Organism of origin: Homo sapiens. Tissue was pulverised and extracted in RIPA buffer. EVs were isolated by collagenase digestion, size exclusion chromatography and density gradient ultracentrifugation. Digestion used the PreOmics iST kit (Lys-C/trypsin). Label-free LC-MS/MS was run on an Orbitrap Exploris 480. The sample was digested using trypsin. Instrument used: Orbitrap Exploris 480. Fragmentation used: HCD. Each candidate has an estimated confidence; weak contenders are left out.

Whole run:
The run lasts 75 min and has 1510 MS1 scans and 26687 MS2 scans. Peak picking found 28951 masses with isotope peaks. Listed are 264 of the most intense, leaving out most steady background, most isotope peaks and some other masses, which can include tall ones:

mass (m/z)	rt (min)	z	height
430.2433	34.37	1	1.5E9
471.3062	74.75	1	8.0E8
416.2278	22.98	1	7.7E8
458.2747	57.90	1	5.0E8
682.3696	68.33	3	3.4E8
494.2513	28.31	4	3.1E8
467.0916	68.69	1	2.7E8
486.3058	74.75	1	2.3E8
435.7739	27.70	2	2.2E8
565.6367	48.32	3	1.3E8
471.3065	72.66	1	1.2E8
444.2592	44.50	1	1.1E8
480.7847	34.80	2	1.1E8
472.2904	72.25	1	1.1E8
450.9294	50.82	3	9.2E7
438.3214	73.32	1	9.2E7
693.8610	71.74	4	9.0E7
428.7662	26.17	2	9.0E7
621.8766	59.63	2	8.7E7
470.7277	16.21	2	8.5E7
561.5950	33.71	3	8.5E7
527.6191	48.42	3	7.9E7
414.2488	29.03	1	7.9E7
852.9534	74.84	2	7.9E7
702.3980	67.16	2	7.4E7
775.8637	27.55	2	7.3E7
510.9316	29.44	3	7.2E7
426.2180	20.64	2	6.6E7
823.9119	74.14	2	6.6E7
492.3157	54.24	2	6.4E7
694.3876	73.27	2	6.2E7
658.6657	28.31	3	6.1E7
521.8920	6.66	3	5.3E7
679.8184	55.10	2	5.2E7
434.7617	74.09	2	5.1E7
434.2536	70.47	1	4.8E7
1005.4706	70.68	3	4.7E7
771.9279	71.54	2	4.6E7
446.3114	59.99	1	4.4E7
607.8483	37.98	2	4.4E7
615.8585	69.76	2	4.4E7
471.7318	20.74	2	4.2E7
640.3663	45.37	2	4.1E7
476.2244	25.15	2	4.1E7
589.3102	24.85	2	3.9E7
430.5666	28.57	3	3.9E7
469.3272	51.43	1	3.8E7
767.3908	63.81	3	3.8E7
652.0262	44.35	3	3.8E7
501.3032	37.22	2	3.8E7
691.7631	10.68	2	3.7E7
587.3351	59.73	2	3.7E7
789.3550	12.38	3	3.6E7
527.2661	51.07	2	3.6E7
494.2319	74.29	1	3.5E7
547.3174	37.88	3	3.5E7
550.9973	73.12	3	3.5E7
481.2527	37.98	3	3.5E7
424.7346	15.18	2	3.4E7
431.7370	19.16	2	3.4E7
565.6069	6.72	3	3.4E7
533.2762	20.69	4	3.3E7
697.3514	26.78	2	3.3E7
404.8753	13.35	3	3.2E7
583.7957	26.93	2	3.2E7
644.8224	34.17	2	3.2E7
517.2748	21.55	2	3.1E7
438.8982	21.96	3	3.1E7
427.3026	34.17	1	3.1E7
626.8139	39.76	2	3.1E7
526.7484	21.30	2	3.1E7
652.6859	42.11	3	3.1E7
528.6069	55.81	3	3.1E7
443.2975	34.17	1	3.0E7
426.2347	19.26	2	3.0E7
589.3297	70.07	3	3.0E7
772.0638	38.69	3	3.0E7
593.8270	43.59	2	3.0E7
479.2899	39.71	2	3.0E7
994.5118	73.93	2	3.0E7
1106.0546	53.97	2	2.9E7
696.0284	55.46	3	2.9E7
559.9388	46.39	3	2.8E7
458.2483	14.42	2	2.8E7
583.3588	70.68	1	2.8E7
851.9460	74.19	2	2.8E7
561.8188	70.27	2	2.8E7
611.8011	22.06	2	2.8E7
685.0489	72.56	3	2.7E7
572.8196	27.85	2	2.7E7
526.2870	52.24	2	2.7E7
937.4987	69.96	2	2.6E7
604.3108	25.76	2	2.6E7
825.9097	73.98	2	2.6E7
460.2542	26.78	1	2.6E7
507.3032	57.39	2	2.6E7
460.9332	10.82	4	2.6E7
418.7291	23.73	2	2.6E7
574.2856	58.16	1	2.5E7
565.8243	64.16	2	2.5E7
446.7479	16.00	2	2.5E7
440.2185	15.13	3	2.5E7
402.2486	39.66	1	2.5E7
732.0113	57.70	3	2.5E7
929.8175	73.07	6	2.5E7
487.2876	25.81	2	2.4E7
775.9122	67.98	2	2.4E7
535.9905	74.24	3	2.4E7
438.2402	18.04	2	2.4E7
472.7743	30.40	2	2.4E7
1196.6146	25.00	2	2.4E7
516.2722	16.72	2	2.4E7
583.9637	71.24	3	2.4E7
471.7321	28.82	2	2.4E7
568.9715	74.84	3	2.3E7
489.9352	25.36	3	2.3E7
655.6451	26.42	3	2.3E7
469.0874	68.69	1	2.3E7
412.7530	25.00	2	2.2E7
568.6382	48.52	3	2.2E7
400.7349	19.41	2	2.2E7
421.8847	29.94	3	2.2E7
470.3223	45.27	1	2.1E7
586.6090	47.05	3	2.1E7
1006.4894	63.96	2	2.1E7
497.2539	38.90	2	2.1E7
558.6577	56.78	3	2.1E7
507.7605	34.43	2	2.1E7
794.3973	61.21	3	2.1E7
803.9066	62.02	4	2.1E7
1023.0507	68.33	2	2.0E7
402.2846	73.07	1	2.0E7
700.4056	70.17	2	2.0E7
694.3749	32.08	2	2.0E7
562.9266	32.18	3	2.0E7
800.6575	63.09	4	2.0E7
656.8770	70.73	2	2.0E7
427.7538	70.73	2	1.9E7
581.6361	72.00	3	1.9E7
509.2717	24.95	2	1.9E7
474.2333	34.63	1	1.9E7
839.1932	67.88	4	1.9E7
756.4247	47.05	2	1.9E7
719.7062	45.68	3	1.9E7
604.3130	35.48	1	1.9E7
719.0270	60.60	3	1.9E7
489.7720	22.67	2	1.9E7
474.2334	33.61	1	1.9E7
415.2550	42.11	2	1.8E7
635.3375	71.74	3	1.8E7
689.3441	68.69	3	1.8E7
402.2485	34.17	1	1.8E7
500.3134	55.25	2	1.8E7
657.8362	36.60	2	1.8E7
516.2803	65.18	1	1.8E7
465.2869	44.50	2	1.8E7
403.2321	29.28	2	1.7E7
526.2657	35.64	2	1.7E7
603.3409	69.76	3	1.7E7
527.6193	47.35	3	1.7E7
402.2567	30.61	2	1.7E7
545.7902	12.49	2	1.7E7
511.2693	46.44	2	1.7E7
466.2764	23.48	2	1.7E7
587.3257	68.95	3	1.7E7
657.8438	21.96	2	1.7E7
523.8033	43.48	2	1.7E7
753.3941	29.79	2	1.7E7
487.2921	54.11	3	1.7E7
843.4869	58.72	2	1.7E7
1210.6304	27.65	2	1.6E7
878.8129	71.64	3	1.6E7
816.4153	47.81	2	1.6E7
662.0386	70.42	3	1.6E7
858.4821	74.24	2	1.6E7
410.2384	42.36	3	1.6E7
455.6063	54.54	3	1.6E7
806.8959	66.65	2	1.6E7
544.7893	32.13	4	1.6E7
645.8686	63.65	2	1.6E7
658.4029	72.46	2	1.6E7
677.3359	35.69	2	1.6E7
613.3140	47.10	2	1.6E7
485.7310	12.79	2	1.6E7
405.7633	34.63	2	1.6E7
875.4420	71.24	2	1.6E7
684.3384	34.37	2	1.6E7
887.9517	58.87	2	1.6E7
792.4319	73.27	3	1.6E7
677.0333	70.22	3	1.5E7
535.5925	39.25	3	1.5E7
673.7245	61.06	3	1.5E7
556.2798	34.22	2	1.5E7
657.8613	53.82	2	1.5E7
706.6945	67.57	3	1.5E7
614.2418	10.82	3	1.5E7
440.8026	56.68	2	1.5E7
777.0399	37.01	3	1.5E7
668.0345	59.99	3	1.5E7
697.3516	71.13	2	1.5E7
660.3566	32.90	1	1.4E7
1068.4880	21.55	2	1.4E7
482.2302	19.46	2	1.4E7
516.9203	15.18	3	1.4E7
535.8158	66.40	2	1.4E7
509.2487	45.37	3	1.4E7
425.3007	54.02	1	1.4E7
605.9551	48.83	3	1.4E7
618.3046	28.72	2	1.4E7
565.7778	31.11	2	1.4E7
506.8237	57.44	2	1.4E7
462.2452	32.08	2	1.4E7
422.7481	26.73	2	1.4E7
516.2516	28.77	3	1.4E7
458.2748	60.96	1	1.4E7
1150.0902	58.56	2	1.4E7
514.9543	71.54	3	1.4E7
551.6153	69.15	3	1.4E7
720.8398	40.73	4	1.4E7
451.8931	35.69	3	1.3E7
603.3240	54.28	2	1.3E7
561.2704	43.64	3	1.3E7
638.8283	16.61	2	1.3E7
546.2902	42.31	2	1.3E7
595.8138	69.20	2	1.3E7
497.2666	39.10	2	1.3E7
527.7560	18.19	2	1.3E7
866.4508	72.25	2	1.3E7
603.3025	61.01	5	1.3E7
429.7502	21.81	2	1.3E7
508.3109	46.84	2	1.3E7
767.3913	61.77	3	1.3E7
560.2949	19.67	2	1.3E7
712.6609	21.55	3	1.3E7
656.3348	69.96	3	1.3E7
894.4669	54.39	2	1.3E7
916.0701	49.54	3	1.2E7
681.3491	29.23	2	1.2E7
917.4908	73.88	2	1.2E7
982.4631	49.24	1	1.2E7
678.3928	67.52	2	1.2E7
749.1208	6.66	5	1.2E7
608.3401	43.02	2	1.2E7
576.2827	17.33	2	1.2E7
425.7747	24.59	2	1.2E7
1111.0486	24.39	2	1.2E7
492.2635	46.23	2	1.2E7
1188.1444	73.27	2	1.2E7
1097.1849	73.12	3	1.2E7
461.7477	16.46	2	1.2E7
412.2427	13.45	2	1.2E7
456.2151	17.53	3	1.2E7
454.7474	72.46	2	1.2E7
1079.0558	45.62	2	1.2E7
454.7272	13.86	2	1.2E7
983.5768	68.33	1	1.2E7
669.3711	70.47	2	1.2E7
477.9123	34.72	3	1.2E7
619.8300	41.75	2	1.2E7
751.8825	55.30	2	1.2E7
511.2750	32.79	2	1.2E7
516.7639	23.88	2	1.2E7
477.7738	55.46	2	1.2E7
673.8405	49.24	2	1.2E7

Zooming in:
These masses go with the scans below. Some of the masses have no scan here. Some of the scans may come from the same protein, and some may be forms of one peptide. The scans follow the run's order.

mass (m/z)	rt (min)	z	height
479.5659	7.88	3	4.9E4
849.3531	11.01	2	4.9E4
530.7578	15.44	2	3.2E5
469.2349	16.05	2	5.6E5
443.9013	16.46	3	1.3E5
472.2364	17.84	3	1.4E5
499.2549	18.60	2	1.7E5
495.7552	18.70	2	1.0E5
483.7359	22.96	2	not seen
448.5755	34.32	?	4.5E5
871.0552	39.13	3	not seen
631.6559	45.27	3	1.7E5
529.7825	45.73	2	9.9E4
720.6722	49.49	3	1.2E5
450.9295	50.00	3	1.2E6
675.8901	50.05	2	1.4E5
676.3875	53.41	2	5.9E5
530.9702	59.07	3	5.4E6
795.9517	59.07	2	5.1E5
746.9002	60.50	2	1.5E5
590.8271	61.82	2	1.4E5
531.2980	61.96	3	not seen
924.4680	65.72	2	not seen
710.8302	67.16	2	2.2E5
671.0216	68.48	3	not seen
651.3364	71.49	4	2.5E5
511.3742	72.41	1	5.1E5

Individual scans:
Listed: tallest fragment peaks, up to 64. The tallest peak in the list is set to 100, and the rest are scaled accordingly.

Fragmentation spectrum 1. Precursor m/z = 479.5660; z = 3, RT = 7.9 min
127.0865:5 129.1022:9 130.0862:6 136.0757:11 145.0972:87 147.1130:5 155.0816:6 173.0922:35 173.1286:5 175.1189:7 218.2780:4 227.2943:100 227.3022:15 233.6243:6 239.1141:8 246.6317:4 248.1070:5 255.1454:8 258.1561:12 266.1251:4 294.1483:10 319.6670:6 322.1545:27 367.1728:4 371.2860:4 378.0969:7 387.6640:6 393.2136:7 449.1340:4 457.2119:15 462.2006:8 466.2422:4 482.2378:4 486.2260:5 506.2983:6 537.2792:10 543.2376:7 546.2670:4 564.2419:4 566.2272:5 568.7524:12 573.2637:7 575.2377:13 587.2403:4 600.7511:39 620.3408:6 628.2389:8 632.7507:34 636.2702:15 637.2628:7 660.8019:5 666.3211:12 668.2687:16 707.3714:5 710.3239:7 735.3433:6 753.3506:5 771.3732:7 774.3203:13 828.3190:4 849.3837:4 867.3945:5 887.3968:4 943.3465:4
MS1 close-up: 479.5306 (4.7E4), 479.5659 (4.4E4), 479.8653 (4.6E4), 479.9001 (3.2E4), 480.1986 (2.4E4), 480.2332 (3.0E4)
Fragment annotation: 147.11: y1 +K, 294.15: y2 +M[Oxidation], 457.21: y3 +Y, 771.37: y6 +SNL, 486.23: y8^2 +AE, 367.17: y9^3 +Q, 466.24: b4, 233.62: b4^2, 537.28: b5 +A, 666.32: b6 +E, 753.35: b7 +S, 867.39: b8 +N, 129.10: y1-18, 130.09: y1-17, 393.21: y3-64, 506.30: y4-64, 620.34: y5-64, 707.37: y6-64, 660.80: y11-17^2, 735.34: b7-18, 849.38: b8-18, 173.13: a2, 136.08: imm. Y
Potential peptides:
1. VTHQAESNLYM[Oxidation]K | 0.99
From: Calcitonin gene-related peptide type 1 receptor (CALCRL, Q16602)

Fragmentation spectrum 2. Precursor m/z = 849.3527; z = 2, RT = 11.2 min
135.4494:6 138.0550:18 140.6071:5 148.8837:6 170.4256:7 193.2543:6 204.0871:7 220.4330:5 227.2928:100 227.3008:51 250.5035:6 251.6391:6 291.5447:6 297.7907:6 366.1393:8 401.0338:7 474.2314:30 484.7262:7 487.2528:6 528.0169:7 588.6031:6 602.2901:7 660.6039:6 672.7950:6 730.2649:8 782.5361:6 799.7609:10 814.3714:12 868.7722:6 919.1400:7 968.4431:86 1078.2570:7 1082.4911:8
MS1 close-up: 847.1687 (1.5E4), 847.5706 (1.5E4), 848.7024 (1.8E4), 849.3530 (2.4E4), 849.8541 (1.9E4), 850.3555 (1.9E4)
Fragment annotation: 474.23: y4, 602.29: y6 +GA, 814.37: y8 +PD, 968.44: y10 +PG, 484.73: y10^2, 1082.49: y11 +N, 730.26: b8
Potential peptides:
1. GEAGDEGNPGPDGAP[Oxidation]GER | 0.35
From: Collagen alpha-1(VI) chain (COL6A1, P12109), if the peptide is right

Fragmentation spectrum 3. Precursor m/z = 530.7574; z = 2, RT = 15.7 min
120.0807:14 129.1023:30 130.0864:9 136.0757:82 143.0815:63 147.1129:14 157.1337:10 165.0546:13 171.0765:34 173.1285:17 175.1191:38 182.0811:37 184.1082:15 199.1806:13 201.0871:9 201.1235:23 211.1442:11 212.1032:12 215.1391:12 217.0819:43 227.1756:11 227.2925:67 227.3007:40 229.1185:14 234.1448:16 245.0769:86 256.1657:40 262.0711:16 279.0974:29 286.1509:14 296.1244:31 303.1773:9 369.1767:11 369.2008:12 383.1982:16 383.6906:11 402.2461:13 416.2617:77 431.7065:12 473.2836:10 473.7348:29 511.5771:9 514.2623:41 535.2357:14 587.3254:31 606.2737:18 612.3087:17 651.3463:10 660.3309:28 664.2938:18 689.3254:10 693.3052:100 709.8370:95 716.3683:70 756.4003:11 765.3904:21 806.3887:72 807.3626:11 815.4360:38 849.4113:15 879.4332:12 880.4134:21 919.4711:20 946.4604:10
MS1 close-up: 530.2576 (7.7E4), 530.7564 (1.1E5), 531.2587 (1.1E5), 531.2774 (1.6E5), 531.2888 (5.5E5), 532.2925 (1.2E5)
Fragment annotation: 182.08: y1 +Y, 296.12: y2 +N, 664.29: y6, 849.41: y8 +GK, 946.46: y9 +P, 473.73: y9^2, 212.10: b2 +NP, 765.39: b8, 383.20: b8^2, 879.43: b9 +N, 279.10: y2-17, 431.71: b9-17^2, 184.11: a2, 136.08: imm. Y
Potential peptides:
1. NPGKPDGVNY | 0.98
From: Junctional adhesion molecule C (JAM3, Q9BX67)

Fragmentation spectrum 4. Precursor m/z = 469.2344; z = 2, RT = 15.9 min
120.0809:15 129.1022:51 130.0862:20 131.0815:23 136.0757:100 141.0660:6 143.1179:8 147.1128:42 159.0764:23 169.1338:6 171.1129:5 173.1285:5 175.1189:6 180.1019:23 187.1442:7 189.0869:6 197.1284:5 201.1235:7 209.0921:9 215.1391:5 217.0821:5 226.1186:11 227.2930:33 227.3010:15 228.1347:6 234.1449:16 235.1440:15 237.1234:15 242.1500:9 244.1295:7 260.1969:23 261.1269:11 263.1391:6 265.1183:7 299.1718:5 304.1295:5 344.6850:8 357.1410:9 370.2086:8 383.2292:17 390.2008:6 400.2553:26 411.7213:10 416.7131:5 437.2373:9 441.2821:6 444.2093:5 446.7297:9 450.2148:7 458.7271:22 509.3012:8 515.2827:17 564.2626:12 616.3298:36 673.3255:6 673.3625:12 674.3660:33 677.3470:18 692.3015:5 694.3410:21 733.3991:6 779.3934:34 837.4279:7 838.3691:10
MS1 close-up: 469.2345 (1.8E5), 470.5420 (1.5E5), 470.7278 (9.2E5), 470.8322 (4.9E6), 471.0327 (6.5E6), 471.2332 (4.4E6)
Fragment annotation: 147.11: y1 +K, 260.20: y2 +L, 694.34: y5 +W[Trp->Kynurenin]DE, 411.72: y6^2 +K, 244.13: b2 +DK, 129.10: y1-18, 130.09: y1-17, 226.12: b2-18
Potential peptides:
1. DKW[Trp->Kynurenin]DELK | 0.40
From: Podocalyxin (PODXL, O00592), if the peptide is right

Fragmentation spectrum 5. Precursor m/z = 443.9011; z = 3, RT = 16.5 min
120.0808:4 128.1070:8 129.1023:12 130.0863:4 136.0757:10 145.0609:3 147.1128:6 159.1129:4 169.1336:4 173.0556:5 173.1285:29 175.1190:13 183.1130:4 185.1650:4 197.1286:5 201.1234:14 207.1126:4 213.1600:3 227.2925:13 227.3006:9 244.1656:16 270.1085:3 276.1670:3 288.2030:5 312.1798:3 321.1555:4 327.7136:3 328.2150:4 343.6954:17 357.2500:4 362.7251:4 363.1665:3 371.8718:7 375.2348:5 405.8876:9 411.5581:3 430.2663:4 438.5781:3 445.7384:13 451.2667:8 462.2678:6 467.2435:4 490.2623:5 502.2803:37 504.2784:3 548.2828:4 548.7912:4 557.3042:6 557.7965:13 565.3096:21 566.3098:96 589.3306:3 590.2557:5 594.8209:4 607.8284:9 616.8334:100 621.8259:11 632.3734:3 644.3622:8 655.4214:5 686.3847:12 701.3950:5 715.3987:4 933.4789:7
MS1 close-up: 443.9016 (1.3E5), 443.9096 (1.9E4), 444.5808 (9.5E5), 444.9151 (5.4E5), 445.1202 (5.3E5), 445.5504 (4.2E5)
Against scan 3, the neutral mass is about 269.18 Da heavier. Shifted by that mass: scan 3's y1 to 451.27 (y3 here), y2 to 565.31 (y4 here), y6 to 933.48 (y8 here).
Fragment annotation: 175.12: y1 +R, 288.20: y2 +I, 451.27: y3 +Y, 565.31: y4 +N, 933.48: y8, 467.24: y8^2, 405.89: y11^3 +PGK, 548.28: y4-17, 136.08: imm. Y
Potential peptides:
1. NPGKPDGVNYIR | 0.90
From: Junctional adhesion molecule C (JAM3, Q9BX67)

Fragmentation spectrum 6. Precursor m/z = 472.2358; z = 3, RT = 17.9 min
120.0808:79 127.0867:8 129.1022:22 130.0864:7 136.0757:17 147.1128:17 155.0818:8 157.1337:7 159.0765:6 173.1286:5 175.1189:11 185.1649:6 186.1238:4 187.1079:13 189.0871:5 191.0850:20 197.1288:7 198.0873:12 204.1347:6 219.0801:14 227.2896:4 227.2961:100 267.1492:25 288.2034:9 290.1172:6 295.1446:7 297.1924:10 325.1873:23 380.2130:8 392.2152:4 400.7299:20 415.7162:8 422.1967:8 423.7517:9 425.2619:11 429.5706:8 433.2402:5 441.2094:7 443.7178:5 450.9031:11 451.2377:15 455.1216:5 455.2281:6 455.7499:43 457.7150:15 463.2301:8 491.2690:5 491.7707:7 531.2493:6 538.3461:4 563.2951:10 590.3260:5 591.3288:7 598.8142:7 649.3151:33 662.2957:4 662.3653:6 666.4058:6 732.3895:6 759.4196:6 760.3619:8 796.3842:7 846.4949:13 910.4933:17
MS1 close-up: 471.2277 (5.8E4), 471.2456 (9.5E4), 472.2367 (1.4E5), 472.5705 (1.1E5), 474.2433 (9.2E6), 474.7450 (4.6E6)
Fragment annotation: 175.12: y1 +R, 288.20: y2 +L, 425.26: y3 +H, 538.35: y4 +L, 666.41: y5 +Q, 910.49: y7 +PM[Oxidation], 455.75: y7^2, 491.27: y8^2 +A, 563.30: y10^2 +GS, 598.81: y11^2 +A, 219.08: b2 +M[Oxidation]A, 290.12: b3 +A, 846.49: y7-64, 423.75: y7-64^2, 155.08: b2-64, 441.21: b6-64, 191.09: a2, 450.90: parent-64^3, 451.24: parent-64^3 isotope, 491.77: y8^2 isotope
Potential peptides:
1. M[Oxidation]AAGSAPM[Oxidation]QLHLR | 0.99
From: Apolipoprotein M (APOM, O95445)

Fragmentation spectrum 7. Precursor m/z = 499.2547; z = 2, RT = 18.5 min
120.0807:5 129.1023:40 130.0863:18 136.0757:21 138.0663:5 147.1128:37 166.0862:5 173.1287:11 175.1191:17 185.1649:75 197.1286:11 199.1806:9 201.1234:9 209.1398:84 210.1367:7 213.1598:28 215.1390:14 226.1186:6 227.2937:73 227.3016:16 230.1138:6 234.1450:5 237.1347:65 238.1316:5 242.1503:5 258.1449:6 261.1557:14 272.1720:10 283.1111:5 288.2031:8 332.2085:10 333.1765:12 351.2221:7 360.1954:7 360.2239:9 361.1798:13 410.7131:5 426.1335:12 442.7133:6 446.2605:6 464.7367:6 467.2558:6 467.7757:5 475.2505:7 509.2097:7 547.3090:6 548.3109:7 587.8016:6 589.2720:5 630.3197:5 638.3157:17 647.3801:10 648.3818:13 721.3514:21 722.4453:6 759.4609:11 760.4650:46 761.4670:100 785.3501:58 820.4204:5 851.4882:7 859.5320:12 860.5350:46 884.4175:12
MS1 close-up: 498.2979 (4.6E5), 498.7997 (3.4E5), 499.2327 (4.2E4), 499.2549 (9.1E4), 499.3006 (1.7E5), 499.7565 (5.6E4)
Fragment annotation: 147.11: y1 +K, 234.15: y2 +S, 638.32: y5 +EFQ, 785.35: y6 +M[Oxidation], 884.42: y7 +V, 442.71: y7^2, 213.16: b2 +LV, 360.20: b3 +M[Oxidation], 129.10: y1-18, 130.09: y1-17, 721.35: y6-64, 820.42: y7-64, 410.71: y7-64^2, 185.16: a2, 467.26: parent-64^2, 120.08: imm. F
Potential peptides:
1. LVM[Oxidation]EFQSK | 0.99
From: Bridge-like lipid transfer protein family member 3A (BLTP3A, Q6BDS2)

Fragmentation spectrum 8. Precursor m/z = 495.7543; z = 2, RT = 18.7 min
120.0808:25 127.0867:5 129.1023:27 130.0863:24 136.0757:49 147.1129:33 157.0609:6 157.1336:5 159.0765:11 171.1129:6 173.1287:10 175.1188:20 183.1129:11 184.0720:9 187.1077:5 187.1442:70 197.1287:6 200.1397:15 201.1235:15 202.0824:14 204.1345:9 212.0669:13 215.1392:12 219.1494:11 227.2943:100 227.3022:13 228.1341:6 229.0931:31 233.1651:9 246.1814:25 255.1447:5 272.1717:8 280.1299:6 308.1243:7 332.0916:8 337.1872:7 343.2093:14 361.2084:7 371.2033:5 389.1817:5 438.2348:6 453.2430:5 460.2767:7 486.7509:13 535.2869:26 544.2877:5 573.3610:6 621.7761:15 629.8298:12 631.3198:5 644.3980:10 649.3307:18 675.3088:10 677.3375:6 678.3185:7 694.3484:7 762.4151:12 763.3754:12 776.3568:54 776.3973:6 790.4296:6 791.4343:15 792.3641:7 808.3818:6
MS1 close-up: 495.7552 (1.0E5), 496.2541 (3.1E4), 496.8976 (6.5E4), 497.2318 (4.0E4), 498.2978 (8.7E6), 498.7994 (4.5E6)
Fragment annotation: 147.11: y1 +K, 337.19: y2 +W[Trp->Kynurenin], 438.23: y3 +T, 535.29: y4 +P, 649.33: y5 +N, 762.42: y6 +L, 229.09: b2 +NN, 129.10: y1-18, 130.09: y1-17, 631.32: y5-18, 212.07: b2-17, 486.75: parent-18^2
Potential peptides:
1. NNLNPTW[Trp->Kynurenin]K | 0.90
From: Copine-1 (CPNE1, Q99829)

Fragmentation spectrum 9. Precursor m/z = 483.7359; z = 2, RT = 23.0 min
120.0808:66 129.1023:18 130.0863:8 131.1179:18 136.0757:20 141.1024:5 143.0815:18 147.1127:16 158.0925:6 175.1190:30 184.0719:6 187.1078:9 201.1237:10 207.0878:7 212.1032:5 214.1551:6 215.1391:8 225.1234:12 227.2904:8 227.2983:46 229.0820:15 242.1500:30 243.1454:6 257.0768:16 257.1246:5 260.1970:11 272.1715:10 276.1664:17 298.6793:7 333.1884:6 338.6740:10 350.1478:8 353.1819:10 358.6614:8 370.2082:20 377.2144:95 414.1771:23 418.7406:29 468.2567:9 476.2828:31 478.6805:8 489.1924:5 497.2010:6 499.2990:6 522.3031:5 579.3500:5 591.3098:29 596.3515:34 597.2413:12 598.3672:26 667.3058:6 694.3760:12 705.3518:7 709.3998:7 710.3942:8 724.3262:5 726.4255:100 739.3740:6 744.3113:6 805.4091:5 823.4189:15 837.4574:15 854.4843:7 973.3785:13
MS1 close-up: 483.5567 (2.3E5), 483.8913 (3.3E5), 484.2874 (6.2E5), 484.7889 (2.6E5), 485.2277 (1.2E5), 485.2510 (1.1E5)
Fragment annotation: 175.12: y1 +R, 276.17: y2 +T, 377.21: y3 +T, 476.28: y4 +V, 591.31: y5 +D, 705.35: y6 +N, 353.18: y6^2, 158.09: y1-17, 120.08: imm. F
Potential peptides:
1. NFNDVTTR | 0.99
From: CD59 glycoprotein (CD59, P13987)

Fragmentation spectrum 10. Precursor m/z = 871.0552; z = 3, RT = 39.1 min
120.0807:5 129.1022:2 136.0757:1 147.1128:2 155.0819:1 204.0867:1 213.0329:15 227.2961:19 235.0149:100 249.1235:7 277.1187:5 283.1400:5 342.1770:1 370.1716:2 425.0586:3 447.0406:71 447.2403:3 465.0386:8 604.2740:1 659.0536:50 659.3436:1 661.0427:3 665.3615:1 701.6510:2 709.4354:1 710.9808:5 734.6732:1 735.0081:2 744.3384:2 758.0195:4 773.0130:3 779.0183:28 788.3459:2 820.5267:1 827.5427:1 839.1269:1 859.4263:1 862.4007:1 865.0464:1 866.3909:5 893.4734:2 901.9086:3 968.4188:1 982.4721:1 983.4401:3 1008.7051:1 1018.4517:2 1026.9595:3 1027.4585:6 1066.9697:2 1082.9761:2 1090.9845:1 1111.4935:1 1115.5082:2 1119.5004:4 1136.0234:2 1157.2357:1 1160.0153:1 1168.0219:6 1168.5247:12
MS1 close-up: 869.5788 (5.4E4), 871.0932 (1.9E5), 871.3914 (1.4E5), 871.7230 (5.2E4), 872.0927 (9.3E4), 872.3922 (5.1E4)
Fragment annotation: 342.18: y3 +HVS, 788.35: y13^2, 866.39: y15^2 +GV, 901.91: y16^2 +A, 983.44: y17^2 +Y, 1026.96: y18^2 +S, 1090.98: y19^2 +Q, 1119.50: y20^2 +G, 1168.02: y21^2 +P, 779.02: y21^3, 277.12: b2 +FE, 1136.02: y21-64^2, 249.12: a2, 865.05: parent-18^3, 120.08: imm. F, 136.08: imm. Y, 1027.46: y18^2 isotope, 1168.52: y21^2 isotope
Potential peptides:
1. FEPGQSYAGVVQYSHSQM[Oxidation]QEHVS | 0.90
From: Collagen alpha-1(VI) chain (COL6A1, P12109)

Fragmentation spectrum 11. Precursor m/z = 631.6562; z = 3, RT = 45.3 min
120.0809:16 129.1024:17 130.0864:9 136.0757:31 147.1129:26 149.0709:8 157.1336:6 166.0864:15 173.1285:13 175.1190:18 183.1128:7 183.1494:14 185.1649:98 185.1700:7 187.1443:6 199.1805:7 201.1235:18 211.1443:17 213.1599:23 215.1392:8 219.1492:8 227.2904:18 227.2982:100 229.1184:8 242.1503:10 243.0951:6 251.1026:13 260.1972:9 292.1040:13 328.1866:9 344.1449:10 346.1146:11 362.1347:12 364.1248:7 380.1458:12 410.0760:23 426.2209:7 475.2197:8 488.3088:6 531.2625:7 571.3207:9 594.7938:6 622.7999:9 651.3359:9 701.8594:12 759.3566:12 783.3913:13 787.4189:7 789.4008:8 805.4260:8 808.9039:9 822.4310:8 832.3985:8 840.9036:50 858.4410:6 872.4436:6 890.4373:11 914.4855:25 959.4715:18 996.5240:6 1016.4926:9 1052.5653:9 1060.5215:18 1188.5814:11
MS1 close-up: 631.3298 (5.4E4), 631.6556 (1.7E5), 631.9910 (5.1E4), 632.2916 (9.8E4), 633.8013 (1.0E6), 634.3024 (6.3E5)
Fragment annotation: 175.12: y1 +R, 426.22: y3 +NH, 759.36: y6 +SM[Oxidation]V, 872.44: y7 +L, 959.47: y8 +S, 1060.52: y9 +T, 1188.58: y10 +Q, 594.79: y10^2, 651.34: y11^2 +L, 701.86: y12^2 +T, 783.39: y13^2 +Y, 840.90: y14^2 +D, 890.44: y15^2 +V, 213.16: b2 +LV, 328.19: b3 +D, 996.52: y9-64, 808.90: y14-64^2, 832.40: y14-17^2, 858.44: y15-64^2, 185.16: a2, 362.13: int DYT-18, 380.15: int DYT, 136.08: imm. Y
Potential peptides:
1. LVDYTLQTSLSM[Oxidation]VNHR | 0.99
From: Integrin alpha-3 (ITGA3, P26006)

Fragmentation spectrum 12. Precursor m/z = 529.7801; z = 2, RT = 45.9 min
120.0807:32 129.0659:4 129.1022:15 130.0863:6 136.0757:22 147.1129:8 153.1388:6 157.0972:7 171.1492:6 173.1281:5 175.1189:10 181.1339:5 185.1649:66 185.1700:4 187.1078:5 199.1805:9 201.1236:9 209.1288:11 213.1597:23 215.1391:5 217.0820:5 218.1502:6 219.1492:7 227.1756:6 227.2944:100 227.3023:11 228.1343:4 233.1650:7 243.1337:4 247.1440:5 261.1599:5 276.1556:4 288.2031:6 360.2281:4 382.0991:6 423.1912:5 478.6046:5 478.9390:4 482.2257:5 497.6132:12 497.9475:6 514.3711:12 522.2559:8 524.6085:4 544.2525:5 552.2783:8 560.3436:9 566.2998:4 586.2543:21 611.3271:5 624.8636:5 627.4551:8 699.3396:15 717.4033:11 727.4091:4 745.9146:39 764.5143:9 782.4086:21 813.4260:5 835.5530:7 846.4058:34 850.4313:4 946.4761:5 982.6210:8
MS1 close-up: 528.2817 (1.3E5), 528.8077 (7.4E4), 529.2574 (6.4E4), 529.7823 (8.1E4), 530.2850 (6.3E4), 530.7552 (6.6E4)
Fragment annotation: 147.11: y1 +K, 276.16: y2 +E, 423.19: y3 +M[Oxidation], 586.25: y4 +Y, 699.34: y5 +L, 846.41: y6 +F, 213.16: b2 +LV, 360.23: b3 +F, 129.10: y1-18, 130.09: y1-17, 522.26: y4-64, 782.41: y6-64, 185.16: a2, 120.08: imm. F, 136.08: imm. Y
Potential peptides:
1. LVFLYM[Oxidation]EK | 0.90
From: Prolargin (PRELP, P51888)

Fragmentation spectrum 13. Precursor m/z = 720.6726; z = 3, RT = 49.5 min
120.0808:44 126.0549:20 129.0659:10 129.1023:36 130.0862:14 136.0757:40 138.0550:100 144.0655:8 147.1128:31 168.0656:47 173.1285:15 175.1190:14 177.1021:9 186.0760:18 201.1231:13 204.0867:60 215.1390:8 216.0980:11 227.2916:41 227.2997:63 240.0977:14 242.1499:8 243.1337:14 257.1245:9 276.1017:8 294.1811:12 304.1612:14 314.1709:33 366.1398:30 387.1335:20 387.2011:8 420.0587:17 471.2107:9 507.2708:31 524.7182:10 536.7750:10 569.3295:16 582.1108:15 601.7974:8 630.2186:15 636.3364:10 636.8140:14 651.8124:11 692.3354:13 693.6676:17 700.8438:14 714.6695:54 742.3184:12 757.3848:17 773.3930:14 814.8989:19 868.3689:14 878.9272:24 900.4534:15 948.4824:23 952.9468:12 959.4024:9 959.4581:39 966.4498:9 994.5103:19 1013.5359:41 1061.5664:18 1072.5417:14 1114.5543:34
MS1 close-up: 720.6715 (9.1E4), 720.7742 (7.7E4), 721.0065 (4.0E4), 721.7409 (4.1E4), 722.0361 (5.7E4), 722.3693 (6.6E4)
Fragment annotation: 147.11: y1 +K, 294.18: y2 +F, 636.34: y5 +NDI, 773.39: y6 +H, 387.20: y6^2, 959.46: y8 +DA, 1072.54: y9 +I, 536.78: y9^2, 636.81: y11^2 +AE, 700.84: y12^2 +Q, 757.38: y13^2 +I, 814.90: y14^2 +D, 878.93: y15^2 +Q, 257.12: b2 +QQ, 129.10: y1-18, 130.09: y1-17, 692.34: y12-17^2, 240.10: b2-17, 387.13: b3-17, 630.22: b5-17, 742.32: b6-18, 868.37: b15-18^2, 714.67: parent-18^3, 314.17: int AEI, 120.08: imm. F
Potential peptides:
1. QQM[Oxidation]QDIQAEIDAHNDIFK | 0.99
From: Utrophin (UTRN, P46939)

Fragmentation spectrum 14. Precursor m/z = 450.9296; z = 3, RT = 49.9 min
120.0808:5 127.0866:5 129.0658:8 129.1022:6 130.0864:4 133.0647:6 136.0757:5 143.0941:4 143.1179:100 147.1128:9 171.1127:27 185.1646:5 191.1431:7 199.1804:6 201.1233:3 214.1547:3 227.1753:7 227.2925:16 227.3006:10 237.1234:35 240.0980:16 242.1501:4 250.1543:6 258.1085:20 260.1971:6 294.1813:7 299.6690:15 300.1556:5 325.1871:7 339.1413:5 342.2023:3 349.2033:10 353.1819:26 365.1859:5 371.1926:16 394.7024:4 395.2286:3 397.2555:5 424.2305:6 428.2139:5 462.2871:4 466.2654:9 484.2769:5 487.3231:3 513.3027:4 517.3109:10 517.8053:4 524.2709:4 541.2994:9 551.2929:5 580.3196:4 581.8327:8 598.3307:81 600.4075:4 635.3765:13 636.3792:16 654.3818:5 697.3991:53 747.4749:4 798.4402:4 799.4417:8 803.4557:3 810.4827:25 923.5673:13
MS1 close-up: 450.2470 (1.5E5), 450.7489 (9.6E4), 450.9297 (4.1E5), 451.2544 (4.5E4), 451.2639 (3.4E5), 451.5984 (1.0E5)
Fragment annotation: 147.11: y1 +K, 260.20: y2 +L, 397.26: y3 +H, 598.33: y6 +GGS, 299.67: y6^2, 697.40: y7 +V, 349.20: y7^2, 923.57: y9 +LL, 462.29: y9^2, 171.11: b2 +GL, 300.16: b3 +E, 428.21: b4 +Q, 541.30: b5 +L, 654.38: b6 +L, 129.10: y1-18, 130.09: y1-17, 580.32: y6-18, 517.31: y10-18^2, 517.81: y10-17^2, 581.83: y11-18^2, 524.27: b5-17, 143.12: a2, 513.30: a5, 199.18: int LL-28, 214.15: int QL-28, 227.18: int LL, 240.10: int EQ-18, 242.15: int QL, 258.11: int EQ, 339.14: int GGSH, 353.18: int LEQ-18, 371.19: int LEQ, 484.28: int LEQL
Potential peptides:
1. GLEQLLVGGSHLK | 0.99
From: Collagen alpha-1(VI) chain (COL6A1, P12109)

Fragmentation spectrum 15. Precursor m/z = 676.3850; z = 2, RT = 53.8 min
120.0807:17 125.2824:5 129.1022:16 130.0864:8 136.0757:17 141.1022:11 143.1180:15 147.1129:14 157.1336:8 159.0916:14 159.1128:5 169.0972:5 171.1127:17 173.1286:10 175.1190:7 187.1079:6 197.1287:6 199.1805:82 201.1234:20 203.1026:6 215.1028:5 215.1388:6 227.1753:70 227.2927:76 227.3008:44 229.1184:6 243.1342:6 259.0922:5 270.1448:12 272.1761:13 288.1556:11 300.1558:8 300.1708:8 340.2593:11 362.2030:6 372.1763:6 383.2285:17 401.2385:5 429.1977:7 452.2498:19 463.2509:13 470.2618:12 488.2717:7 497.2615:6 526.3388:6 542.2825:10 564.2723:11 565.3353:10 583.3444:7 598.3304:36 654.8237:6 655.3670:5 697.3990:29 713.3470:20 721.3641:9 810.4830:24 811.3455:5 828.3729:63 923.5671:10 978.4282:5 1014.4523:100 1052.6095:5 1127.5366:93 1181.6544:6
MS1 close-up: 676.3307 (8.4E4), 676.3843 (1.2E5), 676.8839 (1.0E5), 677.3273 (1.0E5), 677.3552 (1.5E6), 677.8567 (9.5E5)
Compared with scan 14, the neutral mass is about 0.99 Da heavier. Recurring here: scan 14's b2, b3, y1, y6, y7 and y9. Shifted by that mass: that scan's b4 to 429.20, b5 to 542.28, b6 to 655.37.
Fragment annotation: 147.11: y1 +K, 598.33: y6, 697.40: y7 +V, 810.48: y8 +L, 923.57: y9 +L, 1052.61: y10 +Q[Deamidated], 1181.65: y11 +E, 171.11: b2 +GL, 300.16: b3 +E, 429.20: b4 +Q[Deamidated], 542.28: b5 +L, 655.37: b6 +L, 129.10: y1-18, 130.09: y1-17, 143.12: a2
Potential peptides:
1. GLEQ[Deamidated]LLVGGSHLK | 0.99
From: Collagen alpha-1(VI) chain (COL6A1, P12109)

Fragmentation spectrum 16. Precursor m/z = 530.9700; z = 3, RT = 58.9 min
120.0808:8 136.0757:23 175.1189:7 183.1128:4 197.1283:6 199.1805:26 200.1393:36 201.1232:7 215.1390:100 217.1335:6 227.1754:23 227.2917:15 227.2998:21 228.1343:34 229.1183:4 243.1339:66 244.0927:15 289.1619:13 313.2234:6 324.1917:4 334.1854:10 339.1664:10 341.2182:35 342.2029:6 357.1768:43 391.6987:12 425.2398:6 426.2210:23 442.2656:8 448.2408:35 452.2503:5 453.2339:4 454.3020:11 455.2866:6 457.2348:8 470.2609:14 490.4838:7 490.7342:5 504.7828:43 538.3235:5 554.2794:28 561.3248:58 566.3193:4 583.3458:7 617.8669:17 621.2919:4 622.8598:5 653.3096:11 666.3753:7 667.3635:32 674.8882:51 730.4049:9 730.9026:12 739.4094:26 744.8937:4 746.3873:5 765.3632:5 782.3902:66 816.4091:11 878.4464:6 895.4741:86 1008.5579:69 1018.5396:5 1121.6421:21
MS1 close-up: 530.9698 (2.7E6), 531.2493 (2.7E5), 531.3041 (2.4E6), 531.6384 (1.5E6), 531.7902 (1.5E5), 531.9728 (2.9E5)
Fragment annotation: 175.12: y1 +R, 289.16: y2 +N, 426.22: y3 +H, 554.28: y4 +Q, 667.36: y5 +L, 334.19: y5^2, 782.39: y6 +D, 391.70: y6^2, 895.47: y7 +L, 448.24: y7^2, 1008.56: y8 +L, 504.78: y8^2, 1121.64: y9 +L, 561.32: y9^2, 617.87: y10^2 +L, 674.89: y11^2 +N, 739.41: y12^2 +E, 243.13: b2 +LE, 357.18: b3 +N, 470.26: b4 +L, 583.35: b5 +L, 765.36: y6-17, 878.45: y7-17, 666.38: y11-17^2, 730.40: y12-18^2, 730.90: y12-17^2, 339.17: b3-18, 452.25: b4-18, 453.23: b4-17, 566.32: b5-17, 215.14: a2, 442.27: a4, 199.18: int LL-28, 200.14: int NL-28, 201.12: int LD-28, 227.18: int LL, 228.13: int NL, 229.12: int LD, 244.09: int EN, 341.22: int NLL, 342.20: int LLD, 454.30: int NLLL, 455.29: int LLLD
Potential peptides:
1. LENLLLLDLQHNR | 0.99
From: Prolargin (PRELP, P51888)

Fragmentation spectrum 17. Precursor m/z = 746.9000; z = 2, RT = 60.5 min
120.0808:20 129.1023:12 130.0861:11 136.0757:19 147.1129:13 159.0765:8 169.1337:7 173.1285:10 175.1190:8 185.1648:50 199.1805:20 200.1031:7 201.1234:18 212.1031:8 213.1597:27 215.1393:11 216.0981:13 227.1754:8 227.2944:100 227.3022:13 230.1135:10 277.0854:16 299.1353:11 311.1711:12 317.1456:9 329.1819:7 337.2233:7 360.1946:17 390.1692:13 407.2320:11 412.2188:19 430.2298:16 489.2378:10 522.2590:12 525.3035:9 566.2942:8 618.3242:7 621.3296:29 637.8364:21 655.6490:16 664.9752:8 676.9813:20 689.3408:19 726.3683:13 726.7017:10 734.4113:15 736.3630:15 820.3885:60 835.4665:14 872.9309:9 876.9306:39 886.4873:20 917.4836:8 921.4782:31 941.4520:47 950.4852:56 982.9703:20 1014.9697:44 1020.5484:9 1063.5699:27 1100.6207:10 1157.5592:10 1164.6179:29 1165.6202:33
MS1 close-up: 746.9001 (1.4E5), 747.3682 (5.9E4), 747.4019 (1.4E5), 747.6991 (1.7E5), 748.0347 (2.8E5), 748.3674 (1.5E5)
Fragment annotation: 147.11: y1 +K, 407.23: y3 +M[Oxidation]I, 522.26: y4 +D, 621.33: y5 +V, 734.41: y6 +I, 835.47: y7 +T, 950.49: y8 +D, 1063.57: y9 +I, 1164.62: y10 +T, 201.12: b2 +IS, 329.18: b3 +Q, 430.23: b4 +T, 129.10: y1-18, 130.09: y1-17, 886.49: y8-64, 1100.62: y10-64, 637.84: y11-18^2, 311.17: b3-18, 412.22: b4-18, 525.30: b5-18, 173.13: a2, 299.14: int SQT-18, 317.15: int SQT, 1165.62: y10 isotope
Potential peptides:
1. ISQTIDTIVDM[Oxidation]IK | 0.99
From: Collagen alpha-1(VI) chain (COL6A1, P12109)

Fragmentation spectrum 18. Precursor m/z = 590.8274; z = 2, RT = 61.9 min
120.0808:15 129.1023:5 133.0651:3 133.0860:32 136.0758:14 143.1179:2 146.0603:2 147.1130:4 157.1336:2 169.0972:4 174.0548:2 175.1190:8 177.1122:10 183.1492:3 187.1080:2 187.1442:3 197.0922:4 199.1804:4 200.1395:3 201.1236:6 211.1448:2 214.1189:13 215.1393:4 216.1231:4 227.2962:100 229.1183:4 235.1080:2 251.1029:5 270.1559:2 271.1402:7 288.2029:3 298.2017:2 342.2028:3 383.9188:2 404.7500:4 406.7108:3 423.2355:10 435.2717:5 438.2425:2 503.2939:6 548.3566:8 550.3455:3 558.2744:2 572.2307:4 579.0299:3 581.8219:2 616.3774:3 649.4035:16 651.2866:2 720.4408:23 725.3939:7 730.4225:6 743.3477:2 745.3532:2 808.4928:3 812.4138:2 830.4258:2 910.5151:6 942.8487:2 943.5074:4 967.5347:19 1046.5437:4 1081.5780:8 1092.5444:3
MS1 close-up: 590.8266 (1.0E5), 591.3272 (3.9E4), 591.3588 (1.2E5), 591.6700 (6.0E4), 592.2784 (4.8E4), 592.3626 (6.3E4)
Fragment annotation: 175.12: y1 +R, 288.20: y2 +L, 435.27: y3 +F, 548.36: y4 +L, 649.40: y5 +T, 720.44: y6 +A, 910.52: y7 +W[Trp->Kynurenin], 967.53: y8 +G, 1081.58: y9 +N, 214.12: b2 +VN, 271.14: b3 +G, 197.09: b2-17, 581.82: parent-18^2, 120.08: imm. F
Potential peptides:
1. VNGW[Trp->Kynurenin]ATLFLR | 0.90
From: Integrin alpha-3 (ITGA3, P26006)

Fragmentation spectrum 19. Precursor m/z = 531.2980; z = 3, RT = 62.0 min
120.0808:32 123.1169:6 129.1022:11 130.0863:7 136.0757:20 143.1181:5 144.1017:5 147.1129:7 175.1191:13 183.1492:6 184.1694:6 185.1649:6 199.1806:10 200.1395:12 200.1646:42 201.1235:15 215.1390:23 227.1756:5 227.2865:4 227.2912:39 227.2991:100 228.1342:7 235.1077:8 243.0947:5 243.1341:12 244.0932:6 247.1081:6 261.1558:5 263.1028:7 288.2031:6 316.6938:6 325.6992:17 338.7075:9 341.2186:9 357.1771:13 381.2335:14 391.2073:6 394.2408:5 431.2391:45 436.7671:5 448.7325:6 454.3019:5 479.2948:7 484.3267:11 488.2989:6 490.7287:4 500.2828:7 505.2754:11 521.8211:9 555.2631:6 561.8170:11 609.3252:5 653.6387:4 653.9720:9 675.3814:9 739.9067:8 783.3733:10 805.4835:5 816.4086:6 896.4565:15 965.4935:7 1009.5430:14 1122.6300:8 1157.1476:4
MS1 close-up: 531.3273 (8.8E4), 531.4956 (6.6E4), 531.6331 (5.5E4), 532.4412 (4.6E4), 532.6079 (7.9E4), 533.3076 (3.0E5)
Against scan 16, this peptide measures about 0.98 Da heavier. Recurring here: that scan's b2, b3 and y1. Moved by the same mass, divided by the ion's charge: that scan's y4 to 555.26, y6 to 783.37, y7 to 896.46, y7^2 to 448.73, y8 to 1009.54.
Fragment annotation: 175.12: y1 +R, 555.26: y4 +QHN[Deamidated], 783.37: y6 +DL, 896.46: y7 +L, 448.73: y7^2, 1009.54: y8 +L, 505.28: y8^2, 1122.63: y9 +L, 561.82: y9^2, 675.38: y11^2 +NL, 739.91: y12^2 +E, 243.13: b2 +LE, 357.18: b3 +N, 215.14: a2, 341.22: int NLL, 454.30: int NLLL
Potential peptides:
1. LENLLLLDLQHN[Deamidated]R | 0.75
2. LENLLLLDLQ[Deamidated]HNR | 0.20
The peaks do not settle the modification site.
From: Prolargin (PRELP, P51888)

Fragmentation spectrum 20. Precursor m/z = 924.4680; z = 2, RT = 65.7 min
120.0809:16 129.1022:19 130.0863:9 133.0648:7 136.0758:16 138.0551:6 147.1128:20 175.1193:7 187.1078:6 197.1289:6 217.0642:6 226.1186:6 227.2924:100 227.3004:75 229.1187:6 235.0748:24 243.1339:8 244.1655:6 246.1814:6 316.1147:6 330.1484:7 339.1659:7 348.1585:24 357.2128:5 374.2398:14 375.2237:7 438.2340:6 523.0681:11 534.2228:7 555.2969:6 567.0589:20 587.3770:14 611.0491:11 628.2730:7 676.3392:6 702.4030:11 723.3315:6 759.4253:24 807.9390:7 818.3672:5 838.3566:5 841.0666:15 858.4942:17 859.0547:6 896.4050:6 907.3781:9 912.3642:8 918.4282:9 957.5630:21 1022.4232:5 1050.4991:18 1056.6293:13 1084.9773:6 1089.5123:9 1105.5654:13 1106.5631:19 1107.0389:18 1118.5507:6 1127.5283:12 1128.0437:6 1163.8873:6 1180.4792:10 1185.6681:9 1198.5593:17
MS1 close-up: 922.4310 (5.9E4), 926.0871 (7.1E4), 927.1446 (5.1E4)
Fragment annotation: 147.11: y1 +K, 246.18: y2 +V, 375.22: y3 +E, 587.38: y5 +LV, 702.40: y6 +D, 759.43: y7 +G, 858.49: y8 +V, 957.56: y9 +V, 1056.63: y10 +V, 1185.67: y11 +E, 235.07: b2 +M[Oxidation]S, 348.16: b3 +I, 534.22: b5 +N[Deamidated]A, 1089.51: b10, 129.10: y1-18, 130.09: y1-17, 357.21: y3-18, 217.06: b2-18, 330.15: b3-18, 316.11: int N[Deamidated]AE
Potential peptides:
1. M[Oxidation]SIN[Deamidated]AEEVVVGDLVEVK | 0.98
From: Sodium/potassium-transporting ATPase subunit alpha-1 (ATP1A1, P05023)

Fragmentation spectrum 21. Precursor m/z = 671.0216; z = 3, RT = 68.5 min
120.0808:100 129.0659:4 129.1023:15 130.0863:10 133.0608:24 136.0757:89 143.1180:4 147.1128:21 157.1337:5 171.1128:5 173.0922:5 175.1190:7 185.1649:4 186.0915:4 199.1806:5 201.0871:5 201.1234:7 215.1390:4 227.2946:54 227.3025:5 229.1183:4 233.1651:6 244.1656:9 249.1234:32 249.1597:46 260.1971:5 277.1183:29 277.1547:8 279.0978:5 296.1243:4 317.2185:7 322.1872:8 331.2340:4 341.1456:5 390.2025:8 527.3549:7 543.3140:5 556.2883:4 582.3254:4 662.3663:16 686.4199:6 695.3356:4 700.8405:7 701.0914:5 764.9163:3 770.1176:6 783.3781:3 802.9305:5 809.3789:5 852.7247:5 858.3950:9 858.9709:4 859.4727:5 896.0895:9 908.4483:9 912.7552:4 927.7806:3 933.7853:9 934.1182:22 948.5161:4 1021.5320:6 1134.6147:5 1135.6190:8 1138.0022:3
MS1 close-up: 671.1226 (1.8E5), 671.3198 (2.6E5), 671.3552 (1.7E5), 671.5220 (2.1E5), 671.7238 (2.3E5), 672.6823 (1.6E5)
Fragment annotation: 133.06: y1 +N, 296.12: y2 +Y, 201.12: b2 +SI, 695.34: b6, 809.38: b7 +N, 908.45: b8 +V, 1021.53: b9 +L, 1134.61: b10 +L, 279.10: y2-17, 341.15: int PEN, 136.08: imm. Y
Potential peptides:
1. SIHDIENVLLKPENLYN | 0.99
From: Calcitonin gene-related peptide type 1 receptor (CALCRL, Q16602)

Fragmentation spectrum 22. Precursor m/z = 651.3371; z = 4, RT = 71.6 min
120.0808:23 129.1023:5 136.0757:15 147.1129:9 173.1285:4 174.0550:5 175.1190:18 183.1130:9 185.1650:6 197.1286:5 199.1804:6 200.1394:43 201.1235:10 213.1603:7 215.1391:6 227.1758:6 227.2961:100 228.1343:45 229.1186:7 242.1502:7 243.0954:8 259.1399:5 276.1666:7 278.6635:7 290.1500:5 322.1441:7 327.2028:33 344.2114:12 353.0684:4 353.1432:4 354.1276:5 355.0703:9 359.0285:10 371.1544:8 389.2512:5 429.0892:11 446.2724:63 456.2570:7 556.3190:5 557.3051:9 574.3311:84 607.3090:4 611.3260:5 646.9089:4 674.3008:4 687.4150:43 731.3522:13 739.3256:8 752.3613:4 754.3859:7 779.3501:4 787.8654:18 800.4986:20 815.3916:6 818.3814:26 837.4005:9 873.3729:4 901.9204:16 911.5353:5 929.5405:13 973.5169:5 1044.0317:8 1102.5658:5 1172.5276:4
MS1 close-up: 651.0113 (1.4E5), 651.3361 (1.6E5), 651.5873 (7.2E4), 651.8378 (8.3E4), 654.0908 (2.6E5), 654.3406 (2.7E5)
Fragment annotation: 175.12: y1 +R, 276.17: y2 +T, 389.25: y3 +L, 446.27: y4 +G, 574.33: y5 +Q, 687.42: y6 +I, 344.21: y6^2, 800.50: y7 +I, 929.54: y8 +E, 228.13: b2 +NL, 327.20: b3 +V, 787.87: b14^2, 837.40: b15^2 +V, 901.92: b16^2 +E, 259.14: y2-17, 556.32: y5-18, 557.31: y5-17, 278.66: y5-18^2, 911.54: y8-18, 779.35: b14-17^2, 200.14: a2, 185.17: int LV-28, 197.13: int LT-18, 199.18: int II-28, 201.12: int EV-28, 213.16: int LV, 215.14: int LT, 227.18: int II, 229.12: int EV, 242.15: int IQ, 290.15: int VW[Trp->Kynurenin], 136.08: imm. Y
Potential peptides:
1. NLVW[Trp->Kynurenin]NAGALHYSDEVEIIQGLTR | 0.50
From: Collagen alpha-1(VI) chain (COL6A1, P12109), if the peptide is right

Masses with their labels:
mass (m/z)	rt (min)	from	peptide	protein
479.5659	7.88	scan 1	VTHQAESNLYM[Oxidation]K	CALCRL
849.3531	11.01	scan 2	GEAGDEGNPGPDGAP[Oxidation]GER (only a guess)	COL6A1, if the peptide is right
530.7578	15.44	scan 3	NPGKPDGVNY	JAM3
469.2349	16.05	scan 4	DKW[Trp->Kynurenin]DELK (only a guess)	PODXL, if the peptide is right
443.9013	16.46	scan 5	NPGKPDGVNYIR	JAM3
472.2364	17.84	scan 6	M[Oxidation]AAGSAPM[Oxidation]QLHLR	APOM
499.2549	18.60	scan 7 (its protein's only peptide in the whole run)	LVM[Oxidation]EFQSK	BLTP3A (rests on one peptide)
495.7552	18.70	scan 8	NNLNPTW[Trp->Kynurenin]K	CPNE1
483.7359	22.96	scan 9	NFNDVTTR	CD59
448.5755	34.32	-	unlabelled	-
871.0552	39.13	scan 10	FEPGQSYAGVVQYSHSQM[Oxidation]QEHVS	COL6A1
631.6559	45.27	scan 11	LVDYTLQTSLSM[Oxidation]VNHR	ITGA3
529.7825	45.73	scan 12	LVFLYM[Oxidation]EK	PRELP
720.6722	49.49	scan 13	QQM[Oxidation]QDIQAEIDAHNDIFK	UTRN
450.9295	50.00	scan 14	GLEQLLVGGSHLK	COL6A1
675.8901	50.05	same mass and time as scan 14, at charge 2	GLEQLLVGGSHLK	COL6A1
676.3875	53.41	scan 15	GLEQ[Deamidated]LLVGGSHLK	COL6A1
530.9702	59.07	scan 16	LENLLLLDLQHNR	PRELP
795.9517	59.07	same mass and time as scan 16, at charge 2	LENLLLLDLQHNR	PRELP
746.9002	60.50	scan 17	ISQTIDTIVDM[Oxidation]IK	COL6A1
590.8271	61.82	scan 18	VNGW[Trp->Kynurenin]ATLFLR	ITGA3
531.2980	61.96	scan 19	LENLLLLDLQHN[Deamidated]R (site uncertain)	PRELP
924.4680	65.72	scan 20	M[Oxidation]SIN[Deamidated]AEEVVVGDLVEVK	ATP1A1
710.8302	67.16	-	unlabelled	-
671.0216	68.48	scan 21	SIHDIENVLLKPENLYN	CALCRL
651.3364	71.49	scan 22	NLVW[Trp->Kynurenin]NAGALHYSDEVEIIQGLTR (uncertain)	COL6A1, if the peptide is right
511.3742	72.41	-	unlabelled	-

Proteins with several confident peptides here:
- Scans 1 and 21: 2 peptides of Calcitonin gene-related peptide type 1 receptor (CALCRL, Q16602). These scans cover residues 322-333 and 445-461 of its 461 residues.
- Scans 3 and 5: 2 peptides of Junctional adhesion molecule C (JAM3, Q9BX67). These scans cover residues 284-295 of its 310 residues.
- Scans 10, 14, 15 and 17: 3 peptides of Collagen alpha-1(VI) chain (COL6A1, P12109). These scans cover residues 136-148, 228-240 and 653-675 of its 1028 residues. Scans 2 and 22 may belong here too.
- Scans 11 and 18: 2 peptides of Integrin alpha-3 (ITGA3, P26006). These scans cover residues 755-770 and 950-959 of its 1051 residues.
- Scans 12, 16 and 19: 2 peptides of Prolargin (PRELP, P51888). These scans cover residues 152-159 and 194-206 of its 382 residues.